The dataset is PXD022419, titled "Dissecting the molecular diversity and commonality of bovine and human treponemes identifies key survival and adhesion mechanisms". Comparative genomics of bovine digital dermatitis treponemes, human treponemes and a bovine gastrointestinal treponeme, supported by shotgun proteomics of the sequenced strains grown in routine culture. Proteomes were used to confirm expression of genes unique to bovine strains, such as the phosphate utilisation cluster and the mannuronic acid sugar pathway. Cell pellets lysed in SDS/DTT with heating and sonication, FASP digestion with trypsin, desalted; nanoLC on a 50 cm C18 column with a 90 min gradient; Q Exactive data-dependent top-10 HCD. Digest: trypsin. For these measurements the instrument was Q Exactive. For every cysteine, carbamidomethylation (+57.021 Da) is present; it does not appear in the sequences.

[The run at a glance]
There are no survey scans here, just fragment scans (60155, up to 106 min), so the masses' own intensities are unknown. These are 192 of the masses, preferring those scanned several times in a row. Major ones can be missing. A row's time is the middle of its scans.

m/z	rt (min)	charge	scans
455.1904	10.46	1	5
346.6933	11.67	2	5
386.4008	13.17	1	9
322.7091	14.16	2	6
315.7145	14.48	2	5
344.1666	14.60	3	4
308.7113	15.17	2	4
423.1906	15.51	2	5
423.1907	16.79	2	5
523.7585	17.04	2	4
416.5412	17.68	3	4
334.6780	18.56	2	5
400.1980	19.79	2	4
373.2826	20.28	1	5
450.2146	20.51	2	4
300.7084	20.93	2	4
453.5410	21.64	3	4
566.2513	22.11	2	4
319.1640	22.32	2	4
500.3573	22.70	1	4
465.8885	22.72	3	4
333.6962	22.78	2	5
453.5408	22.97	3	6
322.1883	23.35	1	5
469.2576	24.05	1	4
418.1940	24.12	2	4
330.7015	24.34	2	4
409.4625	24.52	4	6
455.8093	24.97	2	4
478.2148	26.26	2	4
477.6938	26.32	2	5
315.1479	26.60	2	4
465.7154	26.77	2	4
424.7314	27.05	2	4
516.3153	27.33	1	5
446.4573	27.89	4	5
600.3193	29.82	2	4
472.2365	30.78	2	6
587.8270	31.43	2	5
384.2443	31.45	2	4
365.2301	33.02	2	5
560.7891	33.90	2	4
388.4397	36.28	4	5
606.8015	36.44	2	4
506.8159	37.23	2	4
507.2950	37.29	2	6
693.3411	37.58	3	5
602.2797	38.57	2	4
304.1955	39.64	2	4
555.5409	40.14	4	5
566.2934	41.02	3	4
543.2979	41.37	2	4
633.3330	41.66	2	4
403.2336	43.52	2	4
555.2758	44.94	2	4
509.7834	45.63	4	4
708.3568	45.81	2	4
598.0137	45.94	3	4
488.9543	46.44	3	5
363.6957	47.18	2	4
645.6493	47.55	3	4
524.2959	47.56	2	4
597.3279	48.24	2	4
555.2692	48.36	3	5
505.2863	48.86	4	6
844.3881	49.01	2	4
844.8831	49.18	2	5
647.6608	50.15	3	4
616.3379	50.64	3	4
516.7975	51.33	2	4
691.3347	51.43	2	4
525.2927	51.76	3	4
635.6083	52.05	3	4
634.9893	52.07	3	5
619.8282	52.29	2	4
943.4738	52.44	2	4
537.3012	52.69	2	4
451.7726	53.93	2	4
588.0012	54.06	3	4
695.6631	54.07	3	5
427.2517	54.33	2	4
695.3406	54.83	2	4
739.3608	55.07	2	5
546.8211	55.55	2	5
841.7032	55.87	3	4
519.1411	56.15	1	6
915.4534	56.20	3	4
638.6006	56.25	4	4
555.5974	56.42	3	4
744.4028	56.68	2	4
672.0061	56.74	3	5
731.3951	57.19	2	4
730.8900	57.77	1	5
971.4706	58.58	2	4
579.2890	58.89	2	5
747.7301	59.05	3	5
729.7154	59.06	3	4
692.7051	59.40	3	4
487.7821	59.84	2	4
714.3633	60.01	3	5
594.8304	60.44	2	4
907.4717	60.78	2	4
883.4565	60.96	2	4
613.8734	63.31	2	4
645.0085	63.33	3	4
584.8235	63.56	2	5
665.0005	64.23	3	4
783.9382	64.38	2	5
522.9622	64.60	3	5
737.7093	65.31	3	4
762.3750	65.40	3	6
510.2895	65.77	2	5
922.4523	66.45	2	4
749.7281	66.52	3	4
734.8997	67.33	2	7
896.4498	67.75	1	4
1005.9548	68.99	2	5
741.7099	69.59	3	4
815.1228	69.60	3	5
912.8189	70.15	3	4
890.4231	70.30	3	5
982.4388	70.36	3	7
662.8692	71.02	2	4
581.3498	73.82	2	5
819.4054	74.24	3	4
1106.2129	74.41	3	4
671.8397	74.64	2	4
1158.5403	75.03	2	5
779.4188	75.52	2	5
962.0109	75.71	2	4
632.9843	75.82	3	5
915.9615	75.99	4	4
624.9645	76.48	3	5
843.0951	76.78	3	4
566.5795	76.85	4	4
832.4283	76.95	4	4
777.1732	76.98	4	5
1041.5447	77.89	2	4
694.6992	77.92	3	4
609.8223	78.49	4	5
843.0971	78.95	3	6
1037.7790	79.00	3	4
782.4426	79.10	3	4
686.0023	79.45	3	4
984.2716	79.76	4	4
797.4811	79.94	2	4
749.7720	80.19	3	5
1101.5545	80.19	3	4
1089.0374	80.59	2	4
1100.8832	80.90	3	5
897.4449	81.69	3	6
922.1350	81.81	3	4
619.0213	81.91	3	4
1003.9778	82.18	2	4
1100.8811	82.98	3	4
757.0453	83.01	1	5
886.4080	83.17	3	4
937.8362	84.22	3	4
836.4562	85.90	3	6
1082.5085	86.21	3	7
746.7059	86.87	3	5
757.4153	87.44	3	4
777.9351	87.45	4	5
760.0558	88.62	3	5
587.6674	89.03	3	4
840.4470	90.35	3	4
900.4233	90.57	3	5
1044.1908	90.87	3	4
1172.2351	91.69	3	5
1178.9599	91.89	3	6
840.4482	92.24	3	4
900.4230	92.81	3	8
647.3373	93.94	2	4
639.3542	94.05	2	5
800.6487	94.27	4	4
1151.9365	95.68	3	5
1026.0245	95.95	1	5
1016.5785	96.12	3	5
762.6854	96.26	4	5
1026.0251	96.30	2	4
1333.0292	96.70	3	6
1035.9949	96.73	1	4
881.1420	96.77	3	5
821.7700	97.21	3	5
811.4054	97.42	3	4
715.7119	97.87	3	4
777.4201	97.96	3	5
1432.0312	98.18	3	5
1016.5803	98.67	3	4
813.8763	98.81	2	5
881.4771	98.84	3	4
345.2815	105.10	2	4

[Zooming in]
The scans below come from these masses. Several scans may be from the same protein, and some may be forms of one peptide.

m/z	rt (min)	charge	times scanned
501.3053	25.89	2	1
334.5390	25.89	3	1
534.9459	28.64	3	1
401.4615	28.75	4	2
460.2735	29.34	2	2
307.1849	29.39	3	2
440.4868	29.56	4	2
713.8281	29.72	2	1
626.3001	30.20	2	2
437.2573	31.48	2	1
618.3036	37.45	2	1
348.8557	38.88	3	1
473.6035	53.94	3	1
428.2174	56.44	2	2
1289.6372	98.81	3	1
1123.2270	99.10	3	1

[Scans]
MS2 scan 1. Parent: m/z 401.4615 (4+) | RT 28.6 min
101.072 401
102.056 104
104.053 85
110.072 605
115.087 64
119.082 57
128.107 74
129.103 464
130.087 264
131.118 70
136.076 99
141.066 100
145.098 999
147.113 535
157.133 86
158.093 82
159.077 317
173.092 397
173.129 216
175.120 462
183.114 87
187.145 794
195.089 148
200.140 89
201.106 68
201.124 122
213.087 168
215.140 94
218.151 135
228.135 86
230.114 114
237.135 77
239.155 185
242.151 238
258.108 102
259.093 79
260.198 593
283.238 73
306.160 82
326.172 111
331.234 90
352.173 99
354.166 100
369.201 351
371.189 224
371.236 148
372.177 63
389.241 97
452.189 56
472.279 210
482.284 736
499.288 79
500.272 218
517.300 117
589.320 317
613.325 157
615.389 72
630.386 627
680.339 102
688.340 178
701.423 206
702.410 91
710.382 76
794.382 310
Putative IDs:
1) VTQLHEANPMLGHR [90%]
What each peak is: 175.120 (y1); 369.201 (y3); 482.284 (y4); 613.325 (y5); 710.382 (y6); 201.124 (b2); 158.093 (y1-NH3); 352.173 (y3-NH3); 183.114 (b2-H2O); 173.129 (a2); 452.189 (int HEAN); 101.072 (immonium Q); 102.056 (immonium E); 104.053 (immonium M); 110.072 (immonium H)
Probably co-isolated: TALQELK, 2+, precursor 401.74. Ions: 147.113 (y1); 173.092 (b2); 260.198 (y2); 389.241 (y3); 517.300 (y4); 630.386 (y5); 701.423 (y6)

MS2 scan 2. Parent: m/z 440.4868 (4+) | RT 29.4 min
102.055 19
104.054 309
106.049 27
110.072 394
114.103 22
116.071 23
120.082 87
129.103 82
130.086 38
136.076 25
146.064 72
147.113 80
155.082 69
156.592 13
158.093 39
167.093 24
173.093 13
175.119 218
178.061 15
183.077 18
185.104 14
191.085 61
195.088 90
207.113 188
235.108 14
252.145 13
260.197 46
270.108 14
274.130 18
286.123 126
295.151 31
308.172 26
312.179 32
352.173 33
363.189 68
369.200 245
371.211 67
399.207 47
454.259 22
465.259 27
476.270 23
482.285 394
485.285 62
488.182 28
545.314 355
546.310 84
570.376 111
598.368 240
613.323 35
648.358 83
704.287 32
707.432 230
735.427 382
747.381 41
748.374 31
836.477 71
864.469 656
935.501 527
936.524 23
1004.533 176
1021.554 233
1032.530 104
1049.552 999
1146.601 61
Relative to scan 1, the neutral mass is about 156.10 Da heavier. Shared peaks include that scan's y1, y3, y4 and y5.
Putative IDs:
1) RVTQLHEANPMLGHR [99%]
What each peak is: 175.119 (y1); 312.179 (y2); 156.592 (y2++); 369.200 (y3); 185.104 (y3++); 482.285 (y4); 613.323 (y5); 485.285 (b4); 598.368 (b5); 735.427 (b6); 864.469 (b7); 935.501 (b8); 1049.552 (b9); 1146.601 (b10); 158.093 (y1-NH3); 295.151 (y2-NH3); 352.173 (y3-NH3); 465.259 (y4-NH3); 1032.530 (b9-NH3); 570.376 (a5); 707.432 (a6); 836.477 (a7); 1021.554 (a9); 167.093 (int GH-CO); 195.088 (int GH); 308.172 (int LGH); 399.207 (int PMLG); 102.055 (immonium E); 104.054 (immonium M); 110.072 (immonium H)

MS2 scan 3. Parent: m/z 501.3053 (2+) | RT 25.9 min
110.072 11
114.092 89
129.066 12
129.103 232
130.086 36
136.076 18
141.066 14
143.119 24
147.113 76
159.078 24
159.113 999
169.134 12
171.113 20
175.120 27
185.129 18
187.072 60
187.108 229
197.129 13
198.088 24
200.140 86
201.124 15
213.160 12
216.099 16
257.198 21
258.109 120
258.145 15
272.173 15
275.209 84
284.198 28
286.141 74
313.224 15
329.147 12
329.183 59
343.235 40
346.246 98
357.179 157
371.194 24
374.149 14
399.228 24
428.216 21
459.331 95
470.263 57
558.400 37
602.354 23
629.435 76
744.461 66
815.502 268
Putative IDs:
1) SVADAVIAKK [99%]
What each peak is: 147.113 (y1); 275.209 (y2); 346.246 (y3); 459.331 (y4); 558.400 (y5); 629.435 (y6); 744.461 (y7); 815.502 (y8); 187.108 (b2); 258.145 (b3); 129.103 (y1-H2O); 130.086 (y1-NH3); 257.198 (y2-H2O); 159.113 (a2); 143.119 (int VA-CO); 159.078 (int AD-CO); 171.113 (int VA); 185.129 (int IA); 187.072 (int AD); 200.140 (int AK); 213.160 (int VI); 258.109 (int ADA); 284.198 (int AVI); 286.141 (int VAD); 313.224 (int IAK); 357.179 (int VADA); 399.228 (int DAVI)

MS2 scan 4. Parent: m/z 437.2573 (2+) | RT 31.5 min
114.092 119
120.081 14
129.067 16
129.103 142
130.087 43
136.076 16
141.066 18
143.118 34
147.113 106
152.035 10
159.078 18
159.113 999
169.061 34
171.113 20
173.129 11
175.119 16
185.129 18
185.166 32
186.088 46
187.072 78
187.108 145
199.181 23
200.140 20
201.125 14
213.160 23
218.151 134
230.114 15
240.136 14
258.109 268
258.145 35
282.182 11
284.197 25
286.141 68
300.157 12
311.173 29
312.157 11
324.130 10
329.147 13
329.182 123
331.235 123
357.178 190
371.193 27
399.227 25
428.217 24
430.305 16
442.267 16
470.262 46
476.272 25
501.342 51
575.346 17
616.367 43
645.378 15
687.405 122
Against scan 3, the neutral mass is about 128.10 Da lighter. Shared peaks include scan 3's b2, b3 and y1. Moved by the same mass: that scan's y3 to 218.151 (y2 here), y4 to 331.235 (y3 here), y5 to 430.305 (y4 here), y6 to 501.342 (y5 here), y7 to 616.367 (y6 here).
Putative IDs:
1) SVADAVIAK [99%]
What each peak is: 147.113 (y1); 218.151 (y2); 331.235 (y3); 430.305 (y4); 501.342 (y5); 616.367 (y6); 687.405 (y7); 187.108 (b2); 258.145 (b3); 129.103 (y1-H2O); 130.087 (y1-NH3); 200.140 (y2-H2O); 201.125 (y2-NH3); 240.136 (b3-H2O); 159.113 (a2); 143.118 (int VA-CO); 159.078 (int AD-CO); 171.113 (int VA); 185.129 (int IA); 185.166 (int VI-CO); 187.072 (int AD); 213.160 (int VI); 258.109 (int ADA); 284.197 (int AVI); 286.141 (int VAD); 357.178 (int VADA); 399.227 (int DAVI)

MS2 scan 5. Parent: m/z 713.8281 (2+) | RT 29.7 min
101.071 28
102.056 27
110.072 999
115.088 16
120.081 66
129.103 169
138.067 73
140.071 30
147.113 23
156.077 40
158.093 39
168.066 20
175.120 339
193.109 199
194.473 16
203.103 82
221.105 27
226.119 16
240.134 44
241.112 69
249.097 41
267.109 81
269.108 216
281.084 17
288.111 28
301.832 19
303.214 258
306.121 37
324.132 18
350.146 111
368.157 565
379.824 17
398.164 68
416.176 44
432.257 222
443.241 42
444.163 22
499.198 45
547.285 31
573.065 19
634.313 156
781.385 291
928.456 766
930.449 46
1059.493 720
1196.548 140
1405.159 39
Putative IDs:
1) TEHMFFSDEKR [99%]
What each peak is: 175.120 (y1); 303.214 (y2); 432.257 (y3); 547.285 (y4); 634.313 (y5); 781.385 (y6); 928.456 (y7); 1059.493 (y8); 1196.548 (y9); 368.157 (b3); 499.198 (b4); 158.093 (y1-NH3); 350.146 (b3-H2O); 203.103 (a2); 241.112 (int HM-CO); 249.097 (int EH-H2O); 267.109 (int EH); 269.108 (int HM); 416.176 (int HMF); 102.056 (immonium E); 110.072 (immonium H); 120.081 (immonium F)

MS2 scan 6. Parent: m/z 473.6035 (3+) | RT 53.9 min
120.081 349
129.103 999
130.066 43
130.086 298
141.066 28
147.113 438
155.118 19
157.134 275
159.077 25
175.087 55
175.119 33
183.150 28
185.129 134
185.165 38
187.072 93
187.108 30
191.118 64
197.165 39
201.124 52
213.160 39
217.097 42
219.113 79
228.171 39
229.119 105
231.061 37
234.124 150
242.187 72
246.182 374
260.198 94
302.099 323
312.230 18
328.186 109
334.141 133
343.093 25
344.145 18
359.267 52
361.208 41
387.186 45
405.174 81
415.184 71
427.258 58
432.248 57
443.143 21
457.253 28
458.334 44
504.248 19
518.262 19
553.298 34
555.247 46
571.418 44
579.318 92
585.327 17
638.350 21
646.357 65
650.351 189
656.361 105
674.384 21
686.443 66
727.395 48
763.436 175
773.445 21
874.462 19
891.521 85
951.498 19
Putative IDs:
1) LADDLKIAFADVK [99%]
What each peak is: 147.113 (y1); 246.182 (y2); 361.208 (y3); 432.248 (y4); 579.318 (y5); 650.351 (y6); 763.436 (y7); 891.521 (y8); 185.129 (b2); 415.184 (b4); 656.361 (b6); 129.103 (y1-H2O); 130.086 (y1-NH3); 228.171 (y2-H2O); 638.350 (b6-H2O); 157.134 (a2); 387.186 (a4); 159.077 (int AD-CO); 187.072 (int AD); 191.118 (int AF-CO); 201.124 (int DL-CO); 219.113 (int AF); 229.119 (int DL); 231.061 (int DD); 242.187 (int LK); 302.099 (int ADD); 334.141 (int FAD); 344.145 (int DDL); 405.174 (int AFAD); 120.081 (immonium F)

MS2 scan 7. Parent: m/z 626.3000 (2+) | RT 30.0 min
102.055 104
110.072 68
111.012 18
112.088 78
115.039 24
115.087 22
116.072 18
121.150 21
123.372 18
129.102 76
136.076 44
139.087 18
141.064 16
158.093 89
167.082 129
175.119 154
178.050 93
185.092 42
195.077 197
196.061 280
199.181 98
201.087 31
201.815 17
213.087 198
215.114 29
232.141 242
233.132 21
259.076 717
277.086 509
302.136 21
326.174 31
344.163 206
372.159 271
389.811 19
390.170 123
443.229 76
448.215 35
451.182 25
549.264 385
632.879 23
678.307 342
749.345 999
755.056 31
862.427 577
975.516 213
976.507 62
Putative IDs:
1) EM[Oxidation]IIAETSEGR [99%]
What each peak is: 175.119 (y1); 232.141 (y2); 448.215 (y4); 549.264 (y5); 678.307 (y6); 749.345 (y7); 862.427 (y8); 975.516 (y9); 277.086 (b2); 390.170 (b3); 158.093 (y1-NH3); 215.114 (y2-NH3); 213.087 (b2-CH4SO); 259.076 (b2-H2O); 326.174 (b3-CH4SO); 372.159 (b3-H2O); 102.055 (a1); 201.087 (int AE); 302.136 (int AET); 112.088 (immonium R-NH3)

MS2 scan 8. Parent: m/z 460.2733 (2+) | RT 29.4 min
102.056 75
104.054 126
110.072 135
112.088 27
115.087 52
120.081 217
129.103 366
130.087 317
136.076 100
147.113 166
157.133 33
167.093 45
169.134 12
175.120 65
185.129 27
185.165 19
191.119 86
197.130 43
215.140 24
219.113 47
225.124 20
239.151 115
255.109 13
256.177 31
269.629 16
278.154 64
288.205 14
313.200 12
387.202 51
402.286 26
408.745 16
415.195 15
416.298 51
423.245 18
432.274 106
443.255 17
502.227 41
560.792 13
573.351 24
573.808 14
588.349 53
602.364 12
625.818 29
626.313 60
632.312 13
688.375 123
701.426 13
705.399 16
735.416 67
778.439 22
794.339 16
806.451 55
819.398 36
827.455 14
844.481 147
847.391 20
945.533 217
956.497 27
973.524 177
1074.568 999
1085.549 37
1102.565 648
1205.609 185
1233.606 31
Putative IDs:
1) IAFADVKR [85%]
What each peak is: 175.120 (y1); 402.286 (y3); 588.349 (y5); 735.416 (y6); 806.451 (y7); 185.129 (b2); 157.133 (a2); 112.088 (immonium R-NH3); 120.081 (immonium F)
Probably co-isolated: VRGFIDREEMK, 3+, precursor 460.58. Ions: 147.113 (y1); 256.177 (b2); 278.154 (y2); 313.200 (b3); 573.351 (b5); 688.375 (b6); 844.481 (b7); 973.524 (b8); 1102.565 (b9); 1233.606 (b10)

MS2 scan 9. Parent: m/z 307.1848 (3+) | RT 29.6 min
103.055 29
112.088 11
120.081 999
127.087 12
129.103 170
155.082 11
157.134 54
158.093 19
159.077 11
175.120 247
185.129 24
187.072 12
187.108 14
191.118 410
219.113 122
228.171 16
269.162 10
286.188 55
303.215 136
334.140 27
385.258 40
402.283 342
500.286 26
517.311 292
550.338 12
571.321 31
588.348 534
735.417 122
Same neutral mass as scan 8, at another charge and at about the same time. Shared peaks include that scan's b2, y1, y3, y5 and y6.
Putative IDs:
1) IAFADVKR [99%]
What each peak is: 175.120 (y1); 303.215 (y2); 402.283 (y3); 517.311 (y4); 588.348 (y5); 735.417 (y6); 185.129 (b2); 158.093 (y1-NH3); 286.188 (y2-NH3); 385.258 (y3-NH3); 500.286 (y4-NH3); 571.321 (y5-NH3); 157.134 (a2); 159.077 (int AD-CO); 187.072 (int AD); 191.118 (int AF-CO); 219.113 (int AF); 228.171 (int VK); 334.140 (int FAD); 112.088 (immonium R-NH3); 120.081 (immonium F)

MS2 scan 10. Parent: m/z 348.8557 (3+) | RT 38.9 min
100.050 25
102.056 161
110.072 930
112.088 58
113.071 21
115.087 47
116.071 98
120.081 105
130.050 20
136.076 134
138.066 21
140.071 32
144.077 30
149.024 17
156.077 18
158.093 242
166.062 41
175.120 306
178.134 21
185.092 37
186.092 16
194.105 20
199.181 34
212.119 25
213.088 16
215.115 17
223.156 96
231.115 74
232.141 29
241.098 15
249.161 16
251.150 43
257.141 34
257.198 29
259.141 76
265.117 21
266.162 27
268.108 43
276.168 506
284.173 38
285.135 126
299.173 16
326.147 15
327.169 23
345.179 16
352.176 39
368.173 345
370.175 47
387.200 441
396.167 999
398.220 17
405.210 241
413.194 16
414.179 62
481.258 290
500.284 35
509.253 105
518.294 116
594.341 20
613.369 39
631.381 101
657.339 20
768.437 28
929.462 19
Putative IDs:
1) EFHILETR [99%]
What each peak is: 175.120 (y1); 276.168 (y2); 405.210 (y3); 518.294 (y4); 631.381 (y5); 768.437 (y6); 414.179 (b3); 158.093 (y1-NH3); 259.141 (y2-NH3); 387.200 (y3-H2O); 194.105 (y3-H2O++); 500.284 (y4-H2O); 613.369 (y5-H2O); 396.167 (b3-H2O); 509.253 (b4-H2O); 102.056 (a1); 223.156 (int HI-CO); 251.150 (int HI); 257.141 (int FH-CO); 285.135 (int FH); 398.220 (int FHI); 110.072 (immonium H); 112.088 (immonium R-NH3); 120.081 (immonium F)

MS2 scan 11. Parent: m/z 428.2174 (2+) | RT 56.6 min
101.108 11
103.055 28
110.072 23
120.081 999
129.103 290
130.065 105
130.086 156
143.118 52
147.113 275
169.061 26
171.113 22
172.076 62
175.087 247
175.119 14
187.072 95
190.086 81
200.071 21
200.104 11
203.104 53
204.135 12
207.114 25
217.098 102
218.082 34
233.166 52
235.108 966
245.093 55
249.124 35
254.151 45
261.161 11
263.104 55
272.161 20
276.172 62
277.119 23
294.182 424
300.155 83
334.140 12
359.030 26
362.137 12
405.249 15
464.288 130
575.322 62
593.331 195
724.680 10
Putative IDs:
1) DFEGIFK [98%]
What each peak is: 147.113 (y1); 294.182 (y2); 464.288 (y4); 593.331 (y5); 263.104 (b2); 129.103 (y1-H2O); 130.086 (y1-NH3); 276.172 (y2-H2O); 575.322 (y5-H2O); 245.093 (b2-H2O); 235.108 (a2); 143.118 (int GI-CO); 169.061 (int EG-H2O); 171.113 (int GI); 187.072 (int EG); 233.166 (int IF-CO); 249.124 (int FE-CO); 261.161 (int IF); 277.119 (int FE); 300.155 (int EGI); 334.140 (int FEG); 101.108 (immonium K); 120.081 (immonium F)

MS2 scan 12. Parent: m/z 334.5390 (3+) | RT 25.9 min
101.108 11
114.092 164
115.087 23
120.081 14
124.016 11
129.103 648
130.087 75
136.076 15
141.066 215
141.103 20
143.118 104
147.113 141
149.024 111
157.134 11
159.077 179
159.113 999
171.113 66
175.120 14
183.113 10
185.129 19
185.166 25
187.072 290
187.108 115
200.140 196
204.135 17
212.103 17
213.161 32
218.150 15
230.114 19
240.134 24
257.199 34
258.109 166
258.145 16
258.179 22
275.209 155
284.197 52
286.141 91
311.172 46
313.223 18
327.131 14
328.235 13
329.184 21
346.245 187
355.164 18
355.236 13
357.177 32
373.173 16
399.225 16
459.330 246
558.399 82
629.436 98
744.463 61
Same neutral mass as scan 3, at another charge and at about the same time. Recurring here: that scan's b3, y1, y2, y3, y4, y5, y6 and y7.
Putative IDs:
1) SVADAVIAKK [99%]
What each peak is: 147.113 (y1); 275.209 (y2); 346.245 (y3); 459.330 (y4); 558.399 (y5); 629.436 (y6); 744.463 (y7); 187.108 (b2); 258.145 (b3); 373.173 (b4); 129.103 (y1-H2O); 130.087 (y1-NH3); 257.199 (y2-H2O); 258.179 (y2-NH3); 328.235 (y3-H2O); 240.134 (b3-H2O); 355.164 (b4-H2O); 159.113 (a2); 143.118 (int VA-CO); 157.134 (int IA-CO); 159.077 (int AD-CO); 171.113 (int VA); 185.129 (int IA); 185.166 (int VI-CO); 187.072 (int AD); 200.140 (int AK); 213.161 (int VI); 258.109 (int ADA); 284.197 (int AVI); 286.141 (int VAD); 313.223 (int IAK); 355.236 (int AVIA); 357.177 (int VADA); 399.225 (int DAVI); 101.108 (immonium K)

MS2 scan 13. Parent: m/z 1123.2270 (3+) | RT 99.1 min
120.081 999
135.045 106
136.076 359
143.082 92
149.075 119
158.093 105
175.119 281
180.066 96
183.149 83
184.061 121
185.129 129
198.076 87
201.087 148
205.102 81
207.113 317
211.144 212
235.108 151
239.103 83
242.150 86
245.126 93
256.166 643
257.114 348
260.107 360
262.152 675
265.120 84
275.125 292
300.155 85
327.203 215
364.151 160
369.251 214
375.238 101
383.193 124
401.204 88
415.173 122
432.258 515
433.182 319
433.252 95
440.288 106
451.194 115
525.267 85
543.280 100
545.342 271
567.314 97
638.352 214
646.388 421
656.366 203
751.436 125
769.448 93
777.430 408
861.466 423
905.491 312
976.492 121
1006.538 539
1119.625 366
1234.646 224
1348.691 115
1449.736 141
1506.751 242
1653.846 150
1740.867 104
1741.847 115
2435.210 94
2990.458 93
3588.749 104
Putative IDs:
1) AAILADTIAEYAEFFSFGTNDLTQMTLGISR picked at isotope +1 [99%]
What each peak is: 175.119 (y1); 262.152 (y2); 375.238 (y3); 432.258 (y4); 545.342 (y5); 646.388 (y6); 777.430 (y7); 905.491 (y8); 1006.538 (y9); 1119.625 (y10); 1234.646 (y11); 1348.691 (y12); 1449.736 (y13); 1506.751 (y14); 1653.846 (y15); 1740.867 (y16); 143.082 (b2); 256.166 (b3); 369.251 (b4); 440.288 (b5); 656.366 (b7); 769.448 (b8); 158.093 (y1-NH3); 245.126 (y2-NH3); 638.352 (b7-H2O); 751.436 (b8-H2O); 185.129 (int AI); 201.087 (int AE); 207.113 (int YA-CO); 235.108 (int YA); 260.107 (int QM); 300.155 (int LAD); 364.151 (int AEY); 401.204 (int LADT); 120.081 (immonium F); 136.076 (immonium Y)

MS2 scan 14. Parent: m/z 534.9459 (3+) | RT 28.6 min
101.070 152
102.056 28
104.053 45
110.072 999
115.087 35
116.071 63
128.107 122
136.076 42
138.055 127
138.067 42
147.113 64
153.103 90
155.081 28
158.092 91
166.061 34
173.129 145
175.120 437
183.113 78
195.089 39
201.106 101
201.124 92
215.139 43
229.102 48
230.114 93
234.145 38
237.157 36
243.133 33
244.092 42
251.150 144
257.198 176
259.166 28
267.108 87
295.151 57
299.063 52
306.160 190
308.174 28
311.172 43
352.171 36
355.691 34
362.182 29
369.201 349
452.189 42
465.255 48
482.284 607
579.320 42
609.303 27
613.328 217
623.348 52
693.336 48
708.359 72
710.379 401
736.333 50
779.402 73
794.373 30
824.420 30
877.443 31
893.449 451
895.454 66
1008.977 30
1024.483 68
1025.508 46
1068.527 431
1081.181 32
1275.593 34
The same neutral mass as scan 1, at another charge and at about the same time. Shared peaks include scan 1's b2, y1, y3, y4, y5 and y6.
Putative IDs:
1) VTQLHEANPMLGHR [99%]
What each peak is: 175.120 (y1); 369.201 (y3); 482.284 (y4); 613.328 (y5); 710.379 (y6); 355.691 (y6++); 824.420 (y7); 895.454 (y8); 1024.483 (y9); 201.124 (b2); 579.320 (b5); 708.359 (b6); 779.402 (b7); 893.449 (b8); 158.092 (y1-NH3); 295.151 (y2-NH3); 352.171 (y3-NH3); 465.255 (y4-NH3); 693.336 (y12-NH3++); 183.113 (b2-H2O); 311.172 (b3-H2O); 609.303 (b11-NH3++); 173.129 (a2); 195.089 (int GH); 201.106 (int PM-CO); 229.102 (int PM); 230.114 (int TQ); 251.150 (int LH); 267.108 (int HE); 308.174 (int LGH); 452.189 (int HEAN); 101.070 (immonium Q); 102.056 (immonium E); 104.053 (immonium M); 110.072 (immonium H)

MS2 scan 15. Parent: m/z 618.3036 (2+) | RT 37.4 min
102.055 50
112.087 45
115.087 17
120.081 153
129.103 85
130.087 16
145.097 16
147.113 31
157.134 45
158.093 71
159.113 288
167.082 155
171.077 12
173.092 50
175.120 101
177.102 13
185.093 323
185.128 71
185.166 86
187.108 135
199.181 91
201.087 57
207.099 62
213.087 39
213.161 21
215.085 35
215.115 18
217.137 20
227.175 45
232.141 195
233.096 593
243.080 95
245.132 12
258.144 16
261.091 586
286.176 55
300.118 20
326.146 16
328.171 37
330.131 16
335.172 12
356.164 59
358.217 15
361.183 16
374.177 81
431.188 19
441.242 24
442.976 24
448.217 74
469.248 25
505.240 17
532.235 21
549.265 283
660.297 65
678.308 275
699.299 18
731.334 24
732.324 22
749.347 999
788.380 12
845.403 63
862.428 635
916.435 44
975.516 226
Relative to scan 7, the neutral mass is about 15.99 Da lighter. Recurring here: that scan's y1, y2, y4, y5, y6, y7, y8 and y9. Moved by the same mass: that scan's b2 to 261.091, b3 to 374.177.
Putative IDs:
1) EMIIAETSEGR [99%]
What each peak is: 175.120 (y1); 232.141 (y2); 361.183 (y3); 448.217 (y4); 549.265 (y5); 678.308 (y6); 749.347 (y7); 862.428 (y8); 975.516 (y9); 261.091 (b2); 374.177 (b3); 788.380 (b7); 158.093 (y1-NH3); 215.115 (y2-NH3); 431.188 (y4-NH3); 532.235 (y5-NH3); 660.297 (y6-H2O); 731.334 (y7-H2O); 732.324 (y7-NH3); 845.403 (y8-NH3); 243.080 (b2-H2O); 356.164 (b3-H2O); 469.248 (b4-H2O); 102.055 (a1); 233.096 (a2); 157.134 (int IA-CO); 173.092 (int AE-CO); 185.128 (int IA); 199.181 (int II-CO); 201.087 (int AE); 217.137 (int MI-CO); 227.175 (int II); 245.132 (int MI); 358.217 (int MII); 112.087 (immonium R-NH3)

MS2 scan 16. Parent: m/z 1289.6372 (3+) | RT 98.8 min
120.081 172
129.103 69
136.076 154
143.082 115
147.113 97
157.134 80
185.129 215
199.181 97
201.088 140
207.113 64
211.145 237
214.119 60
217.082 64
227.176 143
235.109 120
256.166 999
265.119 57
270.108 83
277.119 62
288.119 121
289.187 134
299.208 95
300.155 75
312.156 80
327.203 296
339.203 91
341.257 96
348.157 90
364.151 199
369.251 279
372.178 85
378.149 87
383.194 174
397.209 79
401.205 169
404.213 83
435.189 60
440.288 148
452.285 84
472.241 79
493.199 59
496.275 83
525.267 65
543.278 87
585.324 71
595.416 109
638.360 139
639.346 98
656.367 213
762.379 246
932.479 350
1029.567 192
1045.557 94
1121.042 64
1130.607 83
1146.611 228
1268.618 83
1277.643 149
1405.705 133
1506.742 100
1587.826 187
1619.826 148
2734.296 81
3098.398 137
Putative IDs:
1) AAILADTIAEYAEFFSFGTNDLTQMTLGISRDDAAK [99%]
What each peak is: 147.113 (y1); 289.187 (y3); 404.213 (y4); 762.379 (y7); 932.479 (y9); 1045.557 (y10); 1146.611 (y11); 1277.643 (y12); 1405.705 (y13); 1506.742 (y14); 1619.826 (y15); 1121.042 (y21++); 3098.398 (y28); 143.082 (b2); 256.166 (b3); 369.251 (b4); 440.288 (b5); 656.367 (b7); 129.103 (y1-H2O); 638.360 (b7-H2O); 341.257 (a4); 157.134 (int AI-CO); 185.129 (int AI); 199.181 (int IL-CO); 201.088 (int AE); 207.113 (int YA-CO); 217.082 (int DT); 227.176 (int IL); 235.109 (int YA); 270.108 (int ADT-H2O); 277.119 (int EF); 288.119 (int ADT); 300.155 (int LAD); 348.157 (int AEF); 364.151 (int AEY); 401.205 (int LADT); 435.189 (int AEYA); 120.081 (immonium F); 136.076 (immonium Y)

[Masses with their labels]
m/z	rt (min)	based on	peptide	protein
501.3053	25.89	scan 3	SVADAVIAKK	ppdK
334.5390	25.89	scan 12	SVADAVIAKK	ppdK
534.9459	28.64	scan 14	VTQLHEANPMLGHR	ppdK
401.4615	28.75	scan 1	VTQLHEANPMLGHR	ppdK
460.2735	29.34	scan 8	IAFADVKR	ppdK
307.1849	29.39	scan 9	IAFADVKR	ppdK
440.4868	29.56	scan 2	RVTQLHEANPMLGHR	ppdK
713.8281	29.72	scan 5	TEHMFFSDEKR	ppdK
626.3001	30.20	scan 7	EM[Oxidation]IIAETSEGR	ppdK
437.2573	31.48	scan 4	SVADAVIAK	ppdK
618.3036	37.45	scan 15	EMIIAETSEGR	ppdK
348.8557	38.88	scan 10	EFHILETR	ppdK
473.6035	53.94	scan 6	LADDLKIAFADVK	ppdK
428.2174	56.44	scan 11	DFEGIFK	ppdK
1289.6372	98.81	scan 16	AAILADTIAEYAEFFSFGTNDLTQMTLGISRDDAAK	ppdK
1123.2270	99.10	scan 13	AAILADTIAEYAEFFSFGTNDLTQMTLGISR picked at isotope +1	ppdK

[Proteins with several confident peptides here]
- Scans 1, 2, 3, 4, 5, 6, 7, 8, 9, 10, 11, 12, 13, 14, 15 and 16: 12 peptides of Pyruvate, phosphate dikinase (ppdK, A0A0B7GVS2, Treponema phagedenis). These scans cover residues 579-589, 595-605, 619-625, 655-683, 730-737, 740-749 and 766-801 of its 896 residues.